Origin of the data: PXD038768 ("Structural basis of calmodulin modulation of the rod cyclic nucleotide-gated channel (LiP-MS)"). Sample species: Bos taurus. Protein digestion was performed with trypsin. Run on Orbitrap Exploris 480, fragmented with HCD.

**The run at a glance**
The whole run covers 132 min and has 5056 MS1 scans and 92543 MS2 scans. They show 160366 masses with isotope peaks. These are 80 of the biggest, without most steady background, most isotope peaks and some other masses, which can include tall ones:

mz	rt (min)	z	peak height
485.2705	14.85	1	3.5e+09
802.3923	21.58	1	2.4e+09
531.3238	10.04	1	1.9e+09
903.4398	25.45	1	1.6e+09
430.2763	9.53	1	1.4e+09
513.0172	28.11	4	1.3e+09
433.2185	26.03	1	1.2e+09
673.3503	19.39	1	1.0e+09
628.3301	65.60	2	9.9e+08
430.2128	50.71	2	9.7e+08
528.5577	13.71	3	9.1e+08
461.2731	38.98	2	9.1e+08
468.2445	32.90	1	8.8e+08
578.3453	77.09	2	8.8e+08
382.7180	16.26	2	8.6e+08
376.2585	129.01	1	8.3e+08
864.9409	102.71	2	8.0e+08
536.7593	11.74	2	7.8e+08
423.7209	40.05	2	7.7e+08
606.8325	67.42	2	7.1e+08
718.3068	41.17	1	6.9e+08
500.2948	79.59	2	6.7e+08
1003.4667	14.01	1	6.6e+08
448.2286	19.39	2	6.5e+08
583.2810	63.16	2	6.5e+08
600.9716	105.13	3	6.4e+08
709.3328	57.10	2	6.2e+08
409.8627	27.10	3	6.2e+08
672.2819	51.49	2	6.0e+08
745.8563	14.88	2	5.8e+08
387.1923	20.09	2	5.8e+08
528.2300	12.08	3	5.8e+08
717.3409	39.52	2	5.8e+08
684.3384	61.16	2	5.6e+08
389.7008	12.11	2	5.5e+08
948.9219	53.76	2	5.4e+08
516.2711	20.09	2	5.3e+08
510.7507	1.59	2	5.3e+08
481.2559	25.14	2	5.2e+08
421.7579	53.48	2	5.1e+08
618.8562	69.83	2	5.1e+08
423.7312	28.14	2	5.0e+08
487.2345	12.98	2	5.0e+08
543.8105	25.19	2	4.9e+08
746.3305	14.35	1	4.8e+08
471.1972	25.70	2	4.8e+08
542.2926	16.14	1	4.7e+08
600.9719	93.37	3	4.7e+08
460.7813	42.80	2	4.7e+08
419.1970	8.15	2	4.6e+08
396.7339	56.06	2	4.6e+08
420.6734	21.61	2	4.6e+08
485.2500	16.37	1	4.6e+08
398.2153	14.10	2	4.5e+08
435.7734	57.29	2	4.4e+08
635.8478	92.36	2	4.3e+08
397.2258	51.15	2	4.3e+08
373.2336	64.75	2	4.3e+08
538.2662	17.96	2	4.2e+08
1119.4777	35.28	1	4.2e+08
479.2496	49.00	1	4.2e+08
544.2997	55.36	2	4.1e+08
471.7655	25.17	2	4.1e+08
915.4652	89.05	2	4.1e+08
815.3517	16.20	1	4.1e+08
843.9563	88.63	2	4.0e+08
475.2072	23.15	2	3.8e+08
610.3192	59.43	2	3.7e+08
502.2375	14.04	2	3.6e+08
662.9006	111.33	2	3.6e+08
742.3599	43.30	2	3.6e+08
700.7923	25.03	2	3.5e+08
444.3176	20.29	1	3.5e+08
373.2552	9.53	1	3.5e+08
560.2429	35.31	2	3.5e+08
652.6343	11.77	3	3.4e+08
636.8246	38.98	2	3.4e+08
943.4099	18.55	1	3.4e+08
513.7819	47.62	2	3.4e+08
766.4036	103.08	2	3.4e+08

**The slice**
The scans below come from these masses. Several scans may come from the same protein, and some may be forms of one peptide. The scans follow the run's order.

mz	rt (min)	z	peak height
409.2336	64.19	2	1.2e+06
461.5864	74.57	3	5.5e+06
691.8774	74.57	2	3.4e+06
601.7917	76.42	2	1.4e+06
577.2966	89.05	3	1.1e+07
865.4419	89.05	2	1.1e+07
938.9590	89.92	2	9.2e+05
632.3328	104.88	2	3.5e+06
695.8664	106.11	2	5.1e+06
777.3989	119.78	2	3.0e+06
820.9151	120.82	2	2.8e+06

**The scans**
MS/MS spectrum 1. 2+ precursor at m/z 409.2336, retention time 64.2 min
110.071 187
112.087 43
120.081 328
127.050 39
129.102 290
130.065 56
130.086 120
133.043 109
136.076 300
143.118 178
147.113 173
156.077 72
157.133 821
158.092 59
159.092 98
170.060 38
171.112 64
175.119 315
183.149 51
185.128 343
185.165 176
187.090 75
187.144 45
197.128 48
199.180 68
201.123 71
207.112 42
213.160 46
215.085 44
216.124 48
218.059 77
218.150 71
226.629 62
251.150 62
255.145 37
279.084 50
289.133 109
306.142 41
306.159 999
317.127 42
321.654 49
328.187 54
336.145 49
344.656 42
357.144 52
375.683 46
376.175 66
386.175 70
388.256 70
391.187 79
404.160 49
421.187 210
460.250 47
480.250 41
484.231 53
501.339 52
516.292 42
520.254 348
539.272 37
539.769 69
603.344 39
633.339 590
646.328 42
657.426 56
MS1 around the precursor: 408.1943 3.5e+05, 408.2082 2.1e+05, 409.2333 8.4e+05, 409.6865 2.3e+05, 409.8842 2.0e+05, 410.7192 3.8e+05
Proposed sequence: ALIVDMR
P(correct): 99%
From: Retinol-binding protein 3 (RBP3, P12661)
Ions assigned: 175.119: y_1 +R; 306.159: y_2 +M; 421.187: y_3 +D; 520.254: y_4 +V; 633.339: y_5 +I; 185.128: b_2 +AL; 158.092: y_1-17; 289.133: y_2-17; 404.160: y_3-17; 157.133: a_2; 185.165: internal-IV-28; 213.160: internal-IV; 328.187: internal-IVD; 112.087: imm. R-17

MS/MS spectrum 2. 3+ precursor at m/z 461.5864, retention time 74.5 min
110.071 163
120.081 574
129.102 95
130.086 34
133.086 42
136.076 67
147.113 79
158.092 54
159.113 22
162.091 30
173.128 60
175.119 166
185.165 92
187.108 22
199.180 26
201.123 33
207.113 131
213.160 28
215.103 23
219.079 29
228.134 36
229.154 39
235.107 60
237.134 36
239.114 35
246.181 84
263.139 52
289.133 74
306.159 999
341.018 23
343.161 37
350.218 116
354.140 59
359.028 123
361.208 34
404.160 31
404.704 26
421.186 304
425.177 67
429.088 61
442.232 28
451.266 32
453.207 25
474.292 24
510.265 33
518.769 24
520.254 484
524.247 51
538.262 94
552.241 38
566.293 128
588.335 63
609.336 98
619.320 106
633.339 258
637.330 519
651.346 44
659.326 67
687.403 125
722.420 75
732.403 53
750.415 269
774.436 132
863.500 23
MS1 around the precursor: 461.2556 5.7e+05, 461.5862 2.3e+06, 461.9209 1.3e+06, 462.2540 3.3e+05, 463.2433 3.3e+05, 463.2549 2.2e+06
Compared with scan 1, the neutral mass is about 565.28 Da heavier. The peaks in common include that scan's y_1, y_2, y_3, y_4 and y_5. Moved by the same mass: that scan's b_2 to 750.415 (b_7 here).
Proposed sequence: IVHTDALIVDMR
P(correct): 99%
From: Retinol-binding protein 3 (RBP3, P12661)
Ions assigned: 175.119: y_1 +R; 306.159: y_2 +M; 421.186: y_3 +D; 520.254: y_4 +V; 633.339: y_5 +I; 213.160: b_2 +IV; 350.218: b_3 +H; 451.266: b_4 +T; 566.293: b_5 +D; 637.330: b_6 +A; 750.415: b_7 +L; 863.500: b_8 +I; 158.092: y_1-17; 289.133: y_2-17; 404.160: y_3-17; 619.320: b_6-18; 732.403: b_7-18; 185.165: a_2; 609.336: a_6; 722.420: a_7; 187.108: internal-VD-28; 215.103: internal-VD; 237.134: internal-VH; 239.114: internal-HT; 354.140: internal-HTD; 425.177: internal-HTDA; 453.207: internal-VHTD; 110.071: imm. H

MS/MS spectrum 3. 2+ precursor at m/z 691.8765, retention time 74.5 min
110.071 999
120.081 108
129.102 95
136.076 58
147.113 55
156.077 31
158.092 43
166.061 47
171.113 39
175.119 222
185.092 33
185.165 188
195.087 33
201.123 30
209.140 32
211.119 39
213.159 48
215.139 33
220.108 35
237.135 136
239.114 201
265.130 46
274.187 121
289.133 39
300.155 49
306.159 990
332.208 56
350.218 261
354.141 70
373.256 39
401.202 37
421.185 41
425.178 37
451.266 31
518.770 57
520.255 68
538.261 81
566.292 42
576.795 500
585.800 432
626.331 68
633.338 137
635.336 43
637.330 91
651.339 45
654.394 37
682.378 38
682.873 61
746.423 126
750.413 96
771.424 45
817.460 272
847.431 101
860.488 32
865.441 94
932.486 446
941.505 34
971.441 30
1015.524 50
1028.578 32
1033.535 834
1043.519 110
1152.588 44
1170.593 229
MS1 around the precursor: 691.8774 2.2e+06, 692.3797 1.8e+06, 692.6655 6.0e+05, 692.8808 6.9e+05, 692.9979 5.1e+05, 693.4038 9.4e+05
Same neutral mass as scan 2, in a different charge state and at about the same time. Recurring here: scan 2's b_5, b_6, b_7, y_1, y_2, y_3, y_4 and y_5.
Proposed sequence: IVHTDALIVDMR
P(correct): 99%
From: Retinol-binding protein 3 (RBP3, P12661)
Ions assigned: 175.119: y_1 +R; 306.159: y_2 +M; 421.185: y_3 +D; 520.255: y_4 +V; 633.338: y_5 +I; 746.423: y_6 +L; 817.460: y_7 +A; 932.486: y_8 +D; 1033.535: y_9 +T; 1170.593: y_10 +H; 585.800: y_10^2; 635.336: y_11^2 +V; 213.159: b_2 +IV; 350.218: b_3 +H; 451.266: b_4 +T; 566.292: b_5 +D; 637.330: b_6 +A; 750.413: b_7 +L; 158.092: y_1-17; 289.133: y_2-17; 1015.524: y_9-18; 1152.588: y_10-18; 576.795: y_10-18^2; 626.331: y_11-18^2; 332.208: b_3-18; 185.165: a_2; 682.873: prec-18^2; 209.140: internal-VH-28; 211.119: internal-HT-28; 237.135: internal-VH; 239.114: internal-HT; 300.155: internal-DAL; 354.141: internal-HTD; 401.202: internal-TDAL; 425.178: internal-HTDA; 110.071: imm. H

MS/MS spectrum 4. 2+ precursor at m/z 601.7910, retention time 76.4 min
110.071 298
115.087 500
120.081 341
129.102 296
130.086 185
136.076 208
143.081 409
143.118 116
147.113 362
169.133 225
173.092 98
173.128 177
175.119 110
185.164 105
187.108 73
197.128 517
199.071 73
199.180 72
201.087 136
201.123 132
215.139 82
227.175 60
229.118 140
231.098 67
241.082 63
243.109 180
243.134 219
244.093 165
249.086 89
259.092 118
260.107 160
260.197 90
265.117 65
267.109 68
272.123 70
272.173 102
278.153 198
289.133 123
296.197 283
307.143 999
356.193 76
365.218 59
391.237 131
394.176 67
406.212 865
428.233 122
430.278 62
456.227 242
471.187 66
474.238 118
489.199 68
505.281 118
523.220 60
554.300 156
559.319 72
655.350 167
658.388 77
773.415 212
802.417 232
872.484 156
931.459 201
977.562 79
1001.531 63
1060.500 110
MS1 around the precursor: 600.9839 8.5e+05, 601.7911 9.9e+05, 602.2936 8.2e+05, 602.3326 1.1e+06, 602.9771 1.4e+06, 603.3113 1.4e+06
Proposed sequence: AAEEFTYIMK
P(correct): 99%
From: Retinol-binding protein 3 (RBP3, P12661)
Ions assigned: 147.113: y_1 +K; 278.153: y_2 +M; 391.237: y_3 +I; 554.300: y_4 +Y; 655.350: y_5 +T; 802.417: y_6 +F; 931.459: y_7 +E; 1060.500: y_8 +E; 143.081: b_2 +AA; 272.123: b_3 +E; 129.102: y_1-18; 130.086: y_1-17; 115.087: a_2; 120.081: imm. F; 136.076: imm. Y

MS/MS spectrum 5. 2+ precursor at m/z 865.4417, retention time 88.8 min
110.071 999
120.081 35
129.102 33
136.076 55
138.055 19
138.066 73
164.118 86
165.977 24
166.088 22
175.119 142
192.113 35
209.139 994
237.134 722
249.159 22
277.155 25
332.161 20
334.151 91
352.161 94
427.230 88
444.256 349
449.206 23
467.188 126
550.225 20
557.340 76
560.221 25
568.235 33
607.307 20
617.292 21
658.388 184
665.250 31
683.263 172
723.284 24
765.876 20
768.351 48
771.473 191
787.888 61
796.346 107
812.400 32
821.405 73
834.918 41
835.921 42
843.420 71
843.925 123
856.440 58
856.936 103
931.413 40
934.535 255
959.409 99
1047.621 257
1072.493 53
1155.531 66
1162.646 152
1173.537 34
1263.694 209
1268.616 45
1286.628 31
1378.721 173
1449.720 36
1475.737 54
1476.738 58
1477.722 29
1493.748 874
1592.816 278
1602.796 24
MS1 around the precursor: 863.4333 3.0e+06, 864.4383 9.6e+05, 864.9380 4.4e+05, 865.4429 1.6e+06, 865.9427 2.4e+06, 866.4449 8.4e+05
Proposed sequence: HVDDTDLYLTIPTAR
P(correct): 99%
From: Retinol-binding protein 3 (RBP3, P12661)
Ions assigned: 175.119: y_1 +R; 444.256: y_4 +PTA; 557.340: y_5 +I; 658.388: y_6 +T; 771.473: y_7 +L; 934.535: y_8 +Y; 1047.621: y_9 +L; 1162.646: y_10 +D; 1263.694: y_11 +T; 1378.721: y_12 +D; 1493.748: y_13 +D; 1592.816: y_14 +V; 237.134: b_2 +HV; 352.161: b_3 +D; 467.188: b_4 +D; 568.235: b_5 +T; 683.263: b_6 +D; 796.346: b_7 +L; 959.409: b_8 +Y; 1072.493: b_9 +L; 1173.537: b_10 +T; 1286.628: b_11 +I; 427.230: y_4-17; 1475.737: y_13-18; 334.151: b_3-18; 550.225: b_5-18; 665.250: b_6-18; 1155.531: b_10-18; 1268.616: b_11-18; 209.139: a_2; 768.351: a_7; 931.413: a_8; 856.440: prec-18^2; 249.159: internal-LY-28; 277.155: internal-LY; 110.071: imm. H; 136.076: imm. Y; 856.936: prec-18^2 13C; 1476.738: y_13-18 13C

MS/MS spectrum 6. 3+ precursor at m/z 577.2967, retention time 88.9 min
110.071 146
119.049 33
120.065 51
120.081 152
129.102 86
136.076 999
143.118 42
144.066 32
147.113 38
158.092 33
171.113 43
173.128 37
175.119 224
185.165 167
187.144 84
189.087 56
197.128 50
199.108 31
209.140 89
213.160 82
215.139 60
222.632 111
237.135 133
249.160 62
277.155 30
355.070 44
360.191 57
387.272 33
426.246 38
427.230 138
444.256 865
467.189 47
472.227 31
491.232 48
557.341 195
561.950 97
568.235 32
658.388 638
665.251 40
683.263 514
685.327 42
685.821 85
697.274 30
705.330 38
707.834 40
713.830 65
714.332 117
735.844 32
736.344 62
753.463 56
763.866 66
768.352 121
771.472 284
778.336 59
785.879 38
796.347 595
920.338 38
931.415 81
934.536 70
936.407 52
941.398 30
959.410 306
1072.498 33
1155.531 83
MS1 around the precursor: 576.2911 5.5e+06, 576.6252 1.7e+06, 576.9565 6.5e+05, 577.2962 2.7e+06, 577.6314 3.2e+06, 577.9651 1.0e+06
The same neutral mass as scan 5, in a different charge state and at about the same time. Shared peaks include that scan's b_8, b_9, y_1, y_4, y_5, y_6, y_7 and y_8.
Proposed sequence: HVDDTDLYLTIPTAR
P(correct): 99%
From: Retinol-binding protein 3 (RBP3, P12661)
Ions assigned: 175.119: y_1 +R; 444.256: y_4 +PTA; 222.632: y_4^2; 557.341: y_5 +I; 658.388: y_6 +T; 771.472: y_7 +L; 934.536: y_8 +Y; 237.135: b_2 +HV; 467.189: b_4 +DD; 568.235: b_5 +T; 683.263: b_6 +D; 796.347: b_7 +L; 959.410: b_8 +Y; 1072.498: b_9 +L; 158.092: y_1-17; 426.246: y_4-18; 427.230: y_4-17; 753.463: y_7-18; 665.251: b_6-18; 778.336: b_7-18; 941.398: b_8-18; 1155.531: b_10-18; 209.140: a_2; 768.352: a_7; 931.415: a_8; 171.113: internal-PT-28; 187.144: internal-LT-28; 197.128: internal-LT-18; 199.108: internal-PT; 215.139: internal-LT; 249.160: internal-LY-28; 277.155: internal-LY; 110.071: imm. H; 136.076: imm. Y

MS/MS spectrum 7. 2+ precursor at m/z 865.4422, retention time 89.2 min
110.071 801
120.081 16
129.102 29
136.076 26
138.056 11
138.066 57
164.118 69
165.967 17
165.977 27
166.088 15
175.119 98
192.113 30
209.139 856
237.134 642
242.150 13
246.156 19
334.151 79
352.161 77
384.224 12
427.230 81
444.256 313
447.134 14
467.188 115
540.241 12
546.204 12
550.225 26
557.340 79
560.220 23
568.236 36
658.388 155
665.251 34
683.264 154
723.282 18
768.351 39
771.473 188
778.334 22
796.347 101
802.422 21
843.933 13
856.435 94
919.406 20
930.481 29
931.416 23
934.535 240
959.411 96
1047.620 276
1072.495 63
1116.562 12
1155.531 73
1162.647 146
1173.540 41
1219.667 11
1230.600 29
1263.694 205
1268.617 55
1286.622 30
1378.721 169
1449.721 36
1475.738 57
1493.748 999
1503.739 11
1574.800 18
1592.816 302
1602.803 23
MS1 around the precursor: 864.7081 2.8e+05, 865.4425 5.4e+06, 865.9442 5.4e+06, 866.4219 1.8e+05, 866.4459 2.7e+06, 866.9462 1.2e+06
Same precursor as scan 5 and at about the same time. Shared peaks include scan 5's y_7, y_8, y_9, y_10, y_11, y_12, y_13 and y_14.
Proposed sequence: HVDDTDLYLTIPTAR
P(correct): 99%
From: Retinol-binding protein 3 (RBP3, P12661)
Ions assigned: 175.119: y_1 +R; 246.156: y_2 +A; 444.256: y_4 +PT; 557.340: y_5 +I; 658.388: y_6 +T; 771.473: y_7 +L; 934.535: y_8 +Y; 1047.620: y_9 +L; 1162.647: y_10 +D; 1263.694: y_11 +T; 1378.721: y_12 +D; 1493.748: y_13 +D; 1592.816: y_14 +V; 237.134: b_2 +HV; 352.161: b_3 +D; 467.188: b_4 +D; 568.236: b_5 +T; 683.264: b_6 +D; 796.347: b_7 +L; 959.411: b_8 +Y; 1072.495: b_9 +L; 1173.540: b_10 +T; 1286.622: b_11 +I; 427.230: y_4-17; 1475.738: y_13-18; 1574.800: y_14-18; 334.151: b_3-18; 550.225: b_5-18; 665.251: b_6-18; 778.334: b_7-18; 1155.531: b_10-18; 1268.617: b_11-18; 209.139: a_2; 540.241: a_5; 768.351: a_7; 931.416: a_8; 856.435: prec-18^2; 447.134: internal-DDTD; 110.071: imm. H; 136.076: imm. Y

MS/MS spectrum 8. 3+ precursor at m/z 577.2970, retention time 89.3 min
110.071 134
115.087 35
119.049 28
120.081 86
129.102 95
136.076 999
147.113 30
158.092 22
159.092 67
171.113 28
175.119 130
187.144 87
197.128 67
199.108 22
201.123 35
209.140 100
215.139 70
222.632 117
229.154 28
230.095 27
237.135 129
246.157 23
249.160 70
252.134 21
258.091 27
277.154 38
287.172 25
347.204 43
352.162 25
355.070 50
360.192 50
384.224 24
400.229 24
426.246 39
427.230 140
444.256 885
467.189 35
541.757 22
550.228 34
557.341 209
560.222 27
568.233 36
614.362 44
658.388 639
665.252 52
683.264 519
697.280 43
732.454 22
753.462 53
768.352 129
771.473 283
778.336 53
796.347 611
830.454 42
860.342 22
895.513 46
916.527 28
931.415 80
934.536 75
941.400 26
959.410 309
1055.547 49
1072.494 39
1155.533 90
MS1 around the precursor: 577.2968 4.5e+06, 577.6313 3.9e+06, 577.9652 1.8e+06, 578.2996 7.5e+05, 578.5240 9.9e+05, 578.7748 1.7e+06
Same neutral mass as scan 5, at another charge and at about the same time. Shared peaks include that scan's b_8, b_9, y_1, y_4, y_5, y_6, y_7 and y_8.
Proposed sequence: HVDDTDLYLTIPTAR
P(correct): 99%
From: Retinol-binding protein 3 (RBP3, P12661)
Ions assigned: 175.119: y_1 +R; 246.157: y_2 +A; 347.204: y_3 +T; 444.256: y_4 +P; 222.632: y_4^2; 557.341: y_5 +I; 658.388: y_6 +T; 771.473: y_7 +L; 934.536: y_8 +Y; 237.135: b_2 +HV; 352.162: b_3 +D; 467.189: b_4 +D; 568.233: b_5 +T; 683.264: b_6 +D; 796.347: b_7 +L; 959.410: b_8 +Y; 1072.494: b_9 +L; 158.092: y_1-17; 426.246: y_4-18; 427.230: y_4-17; 753.462: y_7-18; 916.527: y_8-18; 550.228: b_5-18; 665.252: b_6-18; 778.336: b_7-18; 941.400: b_8-18; 1155.533: b_10-18; 209.140: a_2; 768.352: a_7; 931.415: a_8; 171.113: internal-PT-28; 187.144: internal-LT-28; 197.128: internal-LT-18; 199.108: internal-PT; 215.139: internal-LT; 249.160: internal-LY-28; 277.154: internal-LY; 110.071: imm. H; 136.076: imm. Y

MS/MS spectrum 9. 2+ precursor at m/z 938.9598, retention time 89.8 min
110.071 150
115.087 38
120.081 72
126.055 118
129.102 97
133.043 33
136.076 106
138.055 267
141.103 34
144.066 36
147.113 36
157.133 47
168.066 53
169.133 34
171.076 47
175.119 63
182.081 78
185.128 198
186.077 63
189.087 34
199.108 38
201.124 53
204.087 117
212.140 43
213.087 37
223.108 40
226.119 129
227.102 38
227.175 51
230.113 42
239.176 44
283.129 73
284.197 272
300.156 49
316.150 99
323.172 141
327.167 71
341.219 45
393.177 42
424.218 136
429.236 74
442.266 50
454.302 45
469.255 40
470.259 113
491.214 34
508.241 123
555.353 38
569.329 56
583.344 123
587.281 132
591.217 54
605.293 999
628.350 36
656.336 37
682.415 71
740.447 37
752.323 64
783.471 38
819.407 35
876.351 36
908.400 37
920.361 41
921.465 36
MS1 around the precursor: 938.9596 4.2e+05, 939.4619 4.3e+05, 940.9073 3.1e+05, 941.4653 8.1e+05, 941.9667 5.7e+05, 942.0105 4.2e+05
Proposed sequence: ALVIGEVTSGGC(cam)QPPQTY
P(correct): 99%
From: Retinol-binding protein 3 (RBP3, P12661)
Ions assigned: 182.081: y_1 +Y; 283.129: y_2 +T; 508.241: y_4 +PQ; 605.293: y_5 +P; 185.128: b_2 +AL; 284.197: b_3 +V; 454.302: b_5 +IG; 583.344: b_6 +E; 682.415: b_7 +V; 393.177: y_3-18; 491.214: y_4-17; 587.281: y_5-18; 876.351: y_7-17; 157.133: a_2; 555.353: a_6; 171.076: internal-TS-18; 189.087: internal-TS; 201.124: internal-VT; 226.119: internal-QP; 230.113: internal-QT; 300.156: internal-IGE; 323.172: internal-QPP; 327.167: internal-PQT; 424.218: internal-PPQT; 133.043: imm. C(cam); 136.076: imm. Y

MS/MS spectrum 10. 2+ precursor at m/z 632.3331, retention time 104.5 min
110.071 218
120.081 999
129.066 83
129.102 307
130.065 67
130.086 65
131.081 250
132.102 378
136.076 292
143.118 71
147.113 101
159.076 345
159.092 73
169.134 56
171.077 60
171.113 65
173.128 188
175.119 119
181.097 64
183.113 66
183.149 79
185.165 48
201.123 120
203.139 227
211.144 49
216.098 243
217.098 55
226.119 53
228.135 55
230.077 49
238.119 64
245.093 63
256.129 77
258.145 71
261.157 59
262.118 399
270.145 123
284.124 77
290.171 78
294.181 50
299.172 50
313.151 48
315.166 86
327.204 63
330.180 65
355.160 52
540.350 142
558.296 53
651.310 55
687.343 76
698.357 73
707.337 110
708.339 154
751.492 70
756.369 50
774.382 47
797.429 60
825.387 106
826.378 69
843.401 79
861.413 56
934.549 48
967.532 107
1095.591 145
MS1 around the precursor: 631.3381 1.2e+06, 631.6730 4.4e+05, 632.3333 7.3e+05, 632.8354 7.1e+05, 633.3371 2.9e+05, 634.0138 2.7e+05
Proposed sequence: FNIGGPTSSISAL
P(correct): 99%
From: Retinol-binding protein 3 (RBP3, P12661)
Ions assigned: 132.102: y_1 +L; 203.139: y_2 +A; 290.171: y_3 +S; 262.118: b_2 +FN; 687.343: b_7; 774.382: b_8 +S; 861.413: b_9 +S; 245.093: b_2-17; 756.369: b_8-18; 843.401: b_9-18; 228.135: internal-IGG; 238.119: internal-GPT-18; 256.129: internal-GPT; 313.151: internal-GGPT; 120.081: imm. F

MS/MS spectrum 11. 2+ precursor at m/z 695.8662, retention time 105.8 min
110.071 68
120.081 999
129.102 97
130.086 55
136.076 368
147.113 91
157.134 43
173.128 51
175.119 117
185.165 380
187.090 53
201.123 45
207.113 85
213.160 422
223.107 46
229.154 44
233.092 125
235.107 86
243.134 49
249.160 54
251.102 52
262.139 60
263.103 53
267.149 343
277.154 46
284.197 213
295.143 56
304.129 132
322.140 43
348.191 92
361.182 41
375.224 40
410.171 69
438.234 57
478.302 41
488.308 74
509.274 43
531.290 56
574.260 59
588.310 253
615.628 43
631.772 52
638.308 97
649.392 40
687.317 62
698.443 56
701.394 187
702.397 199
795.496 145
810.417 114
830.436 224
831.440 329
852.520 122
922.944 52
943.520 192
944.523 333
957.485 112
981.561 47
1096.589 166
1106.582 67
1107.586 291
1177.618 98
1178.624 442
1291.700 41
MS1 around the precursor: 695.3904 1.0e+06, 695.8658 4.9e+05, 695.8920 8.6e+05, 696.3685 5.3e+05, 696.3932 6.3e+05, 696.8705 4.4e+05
Proposed sequence: FFDEGPPILLDK
P(correct): 99%
From: Retinol-binding protein 3 (RBP3, P12661)
Ions assigned: 147.113: y_1 +K; 262.139: y_2 +D; 375.224: y_3 +L; 488.308: y_4 +L; 698.443: y_6 +PI; 795.496: y_7 +P; 852.520: y_8 +G; 981.561: y_9 +E; 1096.589: y_10 +D; 295.143: b_2 +FF; 410.171: b_3 +D; 129.102: y_1-18; 130.086: y_1-17; 267.149: a_2; 649.392: internal-PPILLD; 120.081: imm. F

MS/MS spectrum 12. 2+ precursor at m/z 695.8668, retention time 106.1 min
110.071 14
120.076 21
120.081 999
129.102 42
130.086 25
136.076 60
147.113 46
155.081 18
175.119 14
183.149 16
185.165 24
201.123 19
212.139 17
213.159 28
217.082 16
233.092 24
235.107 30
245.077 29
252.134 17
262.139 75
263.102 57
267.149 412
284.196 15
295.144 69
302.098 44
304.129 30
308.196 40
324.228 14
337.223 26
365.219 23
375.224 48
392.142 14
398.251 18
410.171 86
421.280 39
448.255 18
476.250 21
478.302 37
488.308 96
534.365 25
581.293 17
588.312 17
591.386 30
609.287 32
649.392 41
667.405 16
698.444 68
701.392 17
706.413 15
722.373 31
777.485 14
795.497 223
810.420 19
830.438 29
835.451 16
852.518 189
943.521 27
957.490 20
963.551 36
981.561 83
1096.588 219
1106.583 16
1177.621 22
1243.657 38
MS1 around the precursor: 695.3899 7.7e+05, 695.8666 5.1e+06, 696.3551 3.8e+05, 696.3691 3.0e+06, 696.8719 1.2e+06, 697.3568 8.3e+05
The same precursor as scan 11 and at about the same time. Recurring here: scan 11's y_2, y_3, y_4, y_6, y_7, y_8, y_9 and y_10.
Proposed sequence: FFDEGPPILLDK
P(correct): 99%
From: Retinol-binding protein 3 (RBP3, P12661)
Ions assigned: 147.113: y_1 +K; 262.139: y_2 +D; 375.224: y_3 +L; 488.308: y_4 +L; 698.444: y_6 +PI; 795.497: y_7 +P; 398.251: y_7^2; 852.518: y_8 +G; 981.561: y_9 +E; 1096.588: y_10 +D; 1243.657: y_11 +F; 295.144: b_2 +FF; 410.171: b_3 +D; 129.102: y_1-18; 130.086: y_1-17; 777.485: y_7-18; 963.551: y_9-18; 267.149: a_2; 155.081: internal-GP; 217.082: internal-DE-28; 235.107: internal-FD-28; 245.077: internal-DE; 252.134: internal-GPP; 263.102: internal-FD; 302.098: internal-DEG; 308.196: internal-PPI; 324.228: internal-PIL; 365.219: internal-GPPI; 392.142: internal-FDE; 421.280: internal-PPIL; 534.365: internal-PPILL; 649.392: internal-PPILLD; 120.081: imm. F

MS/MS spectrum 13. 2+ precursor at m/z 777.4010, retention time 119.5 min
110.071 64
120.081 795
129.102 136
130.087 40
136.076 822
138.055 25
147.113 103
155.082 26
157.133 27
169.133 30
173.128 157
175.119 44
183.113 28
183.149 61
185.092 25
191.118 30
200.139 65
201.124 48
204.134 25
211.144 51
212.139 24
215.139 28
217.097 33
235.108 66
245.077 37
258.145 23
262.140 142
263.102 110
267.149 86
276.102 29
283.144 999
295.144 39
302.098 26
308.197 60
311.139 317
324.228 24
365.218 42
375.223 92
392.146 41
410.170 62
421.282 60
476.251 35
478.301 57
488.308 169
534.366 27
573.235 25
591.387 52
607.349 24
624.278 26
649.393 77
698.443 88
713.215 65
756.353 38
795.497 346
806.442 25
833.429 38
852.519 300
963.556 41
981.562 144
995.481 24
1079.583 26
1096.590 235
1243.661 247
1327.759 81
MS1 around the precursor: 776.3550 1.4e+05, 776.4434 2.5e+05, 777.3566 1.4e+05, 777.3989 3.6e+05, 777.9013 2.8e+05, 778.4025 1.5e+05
Against scan 12, this peptide measures about 163.07 Da heavier. Recurring here: that scan's y_3, y_4, y_6, y_7, y_8, y_9, y_10 and y_11. Shifted by that mass: scan 12's b_3 to 573.235 (b_4 here).
Proposed sequence: YFFDEGPPILLDK
P(correct): 99%
From: Retinol-binding protein 3 (RBP3, P12661)
Ions assigned: 147.113: y_1 +K; 262.140: y_2 +D; 375.223: y_3 +L; 488.308: y_4 +L; 698.443: y_6 +PI; 795.497: y_7 +P; 852.519: y_8 +G; 981.562: y_9 +E; 1096.590: y_10 +D; 1243.661: y_11 +F; 311.139: b_2 +YF; 573.235: b_4 +FD; 129.102: y_1-18; 130.087: y_1-17; 963.556: y_9-18; 283.144: a_2; 155.082: internal-GP; 183.149: internal-PI-28; 211.144: internal-PI; 235.108: internal-FD-28; 245.077: internal-DE; 263.102: internal-FD; 267.149: internal-FF-28; 295.144: internal-FF; 302.098: internal-DEG; 308.197: internal-PPI; 324.228: internal-PIL; 365.218: internal-GPPI; 392.146: internal-FDE; 410.170: internal-FFD; 421.282: internal-PPIL; 534.366: internal-PPILL; 649.393: internal-PPILLD; 120.081: imm. F; 136.076: imm. Y

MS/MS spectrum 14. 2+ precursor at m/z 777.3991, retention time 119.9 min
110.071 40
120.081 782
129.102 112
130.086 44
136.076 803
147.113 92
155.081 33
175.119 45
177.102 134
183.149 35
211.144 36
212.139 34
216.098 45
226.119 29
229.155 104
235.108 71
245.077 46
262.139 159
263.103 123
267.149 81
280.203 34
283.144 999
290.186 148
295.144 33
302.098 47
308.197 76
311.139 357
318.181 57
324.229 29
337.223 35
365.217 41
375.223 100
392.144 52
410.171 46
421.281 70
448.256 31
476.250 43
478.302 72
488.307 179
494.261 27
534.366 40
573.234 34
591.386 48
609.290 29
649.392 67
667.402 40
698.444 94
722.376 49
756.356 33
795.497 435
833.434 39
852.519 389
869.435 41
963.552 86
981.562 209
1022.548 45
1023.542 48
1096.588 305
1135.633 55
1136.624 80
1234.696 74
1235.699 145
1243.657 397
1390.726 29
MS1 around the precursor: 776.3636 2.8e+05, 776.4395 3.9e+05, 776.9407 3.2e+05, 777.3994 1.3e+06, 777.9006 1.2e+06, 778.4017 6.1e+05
The same precursor as scan 13 and at about the same time. Recurring here: that scan's y_3, y_4, y_6, y_7, y_8, y_9, y_10 and y_11.
Proposed sequence: YFFDEGPPILLDK
P(correct): 99%
From: Retinol-binding protein 3 (RBP3, P12661)
Ions assigned: 147.113: y_1 +K; 262.139: y_2 +D; 375.223: y_3 +L; 488.307: y_4 +L; 698.444: y_6 +PI; 795.497: y_7 +P; 852.519: y_8 +G; 981.562: y_9 +E; 1096.588: y_10 +D; 1243.657: y_11 +F; 1390.726: y_12 +F; 311.139: b_2 +YF; 573.234: b_4 +FD; 129.102: y_1-18; 130.086: y_1-17; 963.552: y_9-18; 283.144: a_2; 155.081: internal-GP; 183.149: internal-PI-28; 211.144: internal-PI; 235.108: internal-FD-28; 245.077: internal-DE; 263.103: internal-FD; 267.149: internal-FF-28; 295.144: internal-FF; 302.098: internal-DEG; 308.197: internal-PPI; 324.229: internal-PIL; 365.217: internal-GPPI; 392.144: internal-FDE; 410.171: internal-FFD; 421.281: internal-PPIL; 534.366: internal-PPILL; 649.392: internal-PPILLD; 120.081: imm. F; 136.076: imm. Y

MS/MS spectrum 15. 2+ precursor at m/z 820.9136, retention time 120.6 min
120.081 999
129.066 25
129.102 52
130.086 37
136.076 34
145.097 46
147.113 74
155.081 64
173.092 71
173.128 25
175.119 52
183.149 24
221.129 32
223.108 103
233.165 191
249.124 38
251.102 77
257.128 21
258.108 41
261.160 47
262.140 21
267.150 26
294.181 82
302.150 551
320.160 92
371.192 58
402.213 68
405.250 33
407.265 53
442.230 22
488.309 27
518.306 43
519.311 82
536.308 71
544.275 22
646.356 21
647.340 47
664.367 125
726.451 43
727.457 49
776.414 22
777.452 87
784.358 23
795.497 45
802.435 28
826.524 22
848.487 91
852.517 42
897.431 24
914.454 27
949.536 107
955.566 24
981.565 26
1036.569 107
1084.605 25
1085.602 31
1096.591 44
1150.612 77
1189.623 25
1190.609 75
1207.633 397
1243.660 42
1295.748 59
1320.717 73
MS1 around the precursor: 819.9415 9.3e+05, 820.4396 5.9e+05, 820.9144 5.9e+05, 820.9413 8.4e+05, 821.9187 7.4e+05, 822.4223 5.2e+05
Compared with scan 13, this peptide measures about 87.03 Da heavier. Shared peaks include that scan's y_1, y_2, y_4, y_7, y_8, y_9, y_10 and y_11.
Proposed sequence: SYFFDEGPPILLDK
P(correct): 98%
From: Retinol-binding protein 3 (RBP3, P12661)
Ions assigned: 147.113: y_1 +K; 262.140: y_2 +D; 488.309: y_4 +LL; 795.497: y_7 +PPI; 852.517: y_8 +G; 981.565: y_9 +E; 1096.591: y_10 +D; 1243.660: y_11 +F; 251.102: b_2 +SY; 129.102: y_1-18; 130.086: y_1-17; 223.108: a_2; 120.081: imm. F; 136.076: imm. Y

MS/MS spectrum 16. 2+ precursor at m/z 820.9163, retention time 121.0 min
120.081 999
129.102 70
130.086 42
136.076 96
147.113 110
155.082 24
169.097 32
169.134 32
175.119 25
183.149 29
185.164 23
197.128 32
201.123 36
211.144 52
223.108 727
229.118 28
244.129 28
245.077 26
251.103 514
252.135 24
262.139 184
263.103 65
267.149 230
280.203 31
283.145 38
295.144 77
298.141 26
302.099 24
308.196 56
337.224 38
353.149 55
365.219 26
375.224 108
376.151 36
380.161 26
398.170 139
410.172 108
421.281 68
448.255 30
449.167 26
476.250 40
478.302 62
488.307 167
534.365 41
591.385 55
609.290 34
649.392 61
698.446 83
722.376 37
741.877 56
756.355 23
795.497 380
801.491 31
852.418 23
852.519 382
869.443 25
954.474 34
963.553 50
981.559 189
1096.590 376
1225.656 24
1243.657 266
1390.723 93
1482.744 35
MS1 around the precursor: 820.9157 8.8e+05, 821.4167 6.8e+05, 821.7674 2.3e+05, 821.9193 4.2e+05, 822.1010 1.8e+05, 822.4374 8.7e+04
Same precursor as scan 15 and at about the same time. Shared peaks include scan 15's y_1, y_2, y_4, y_7, y_8, y_9, y_10 and y_11.
Proposed sequence: SYFFDEGPPILLDK
P(correct): 99%
From: Retinol-binding protein 3 (RBP3, P12661)
Ions assigned: 147.113: y_1 +K; 262.139: y_2 +D; 375.224: y_3 +L; 488.307: y_4 +L; 698.446: y_6 +PI; 795.497: y_7 +P; 852.519: y_8 +G; 981.559: y_9 +E; 1096.590: y_10 +D; 1243.657: y_11 +F; 1390.723: y_12 +F; 251.103: b_2 +SY; 398.170: b_3 +F; 129.102: y_1-18; 130.086: y_1-17; 244.129: y_2-18; 963.553: y_9-18; 1225.656: y_11-18; 380.161: b_3-18; 223.108: a_2; 155.082: internal-GP; 183.149: internal-PI-28; 201.123: internal-LD-28; 211.144: internal-PI; 229.118: internal-LD; 245.077: internal-DE; 252.135: internal-GPP; 263.103: internal-FD; 267.149: internal-FF-28; 295.144: internal-FF; 302.099: internal-DEG; 308.196: internal-PPI; 365.219: internal-GPPI; 410.172: internal-FFD; 421.281: internal-PPIL; 449.167: internal-FDEG; 534.365: internal-PPILL; 649.392: internal-PPILLD; 120.081: imm. F; 136.076: imm. Y

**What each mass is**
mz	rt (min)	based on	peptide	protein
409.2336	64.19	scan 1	ALIVDMR	RBP3
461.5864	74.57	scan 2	IVHTDALIVDMR	RBP3
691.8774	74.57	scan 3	IVHTDALIVDMR	RBP3
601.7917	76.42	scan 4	AAEEFTYIMK	RBP3
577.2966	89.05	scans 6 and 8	HVDDTDLYLTIPTAR	RBP3
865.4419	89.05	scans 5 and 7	HVDDTDLYLTIPTAR	RBP3
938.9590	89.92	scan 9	ALVIGEVTSGGC(cam)QPPQTY	RBP3
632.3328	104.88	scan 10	FNIGGPTSSISAL	RBP3
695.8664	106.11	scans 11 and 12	FFDEGPPILLDK	RBP3
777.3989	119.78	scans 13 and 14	YFFDEGPPILLDK	RBP3
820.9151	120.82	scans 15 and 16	SYFFDEGPPILLDK	RBP3

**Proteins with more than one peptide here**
- Scans 1, 2, 3, 4, 5, 6, 7, 8, 9, 10, 11, 12, 13, 14, 15 and 16: 9 peptides of Retinol-binding protein 3 (RBP3, P12661). These scans cover residues 1069-1093, 1095-1108, 1148-1157 and 1162-1194 of its 1286 residues.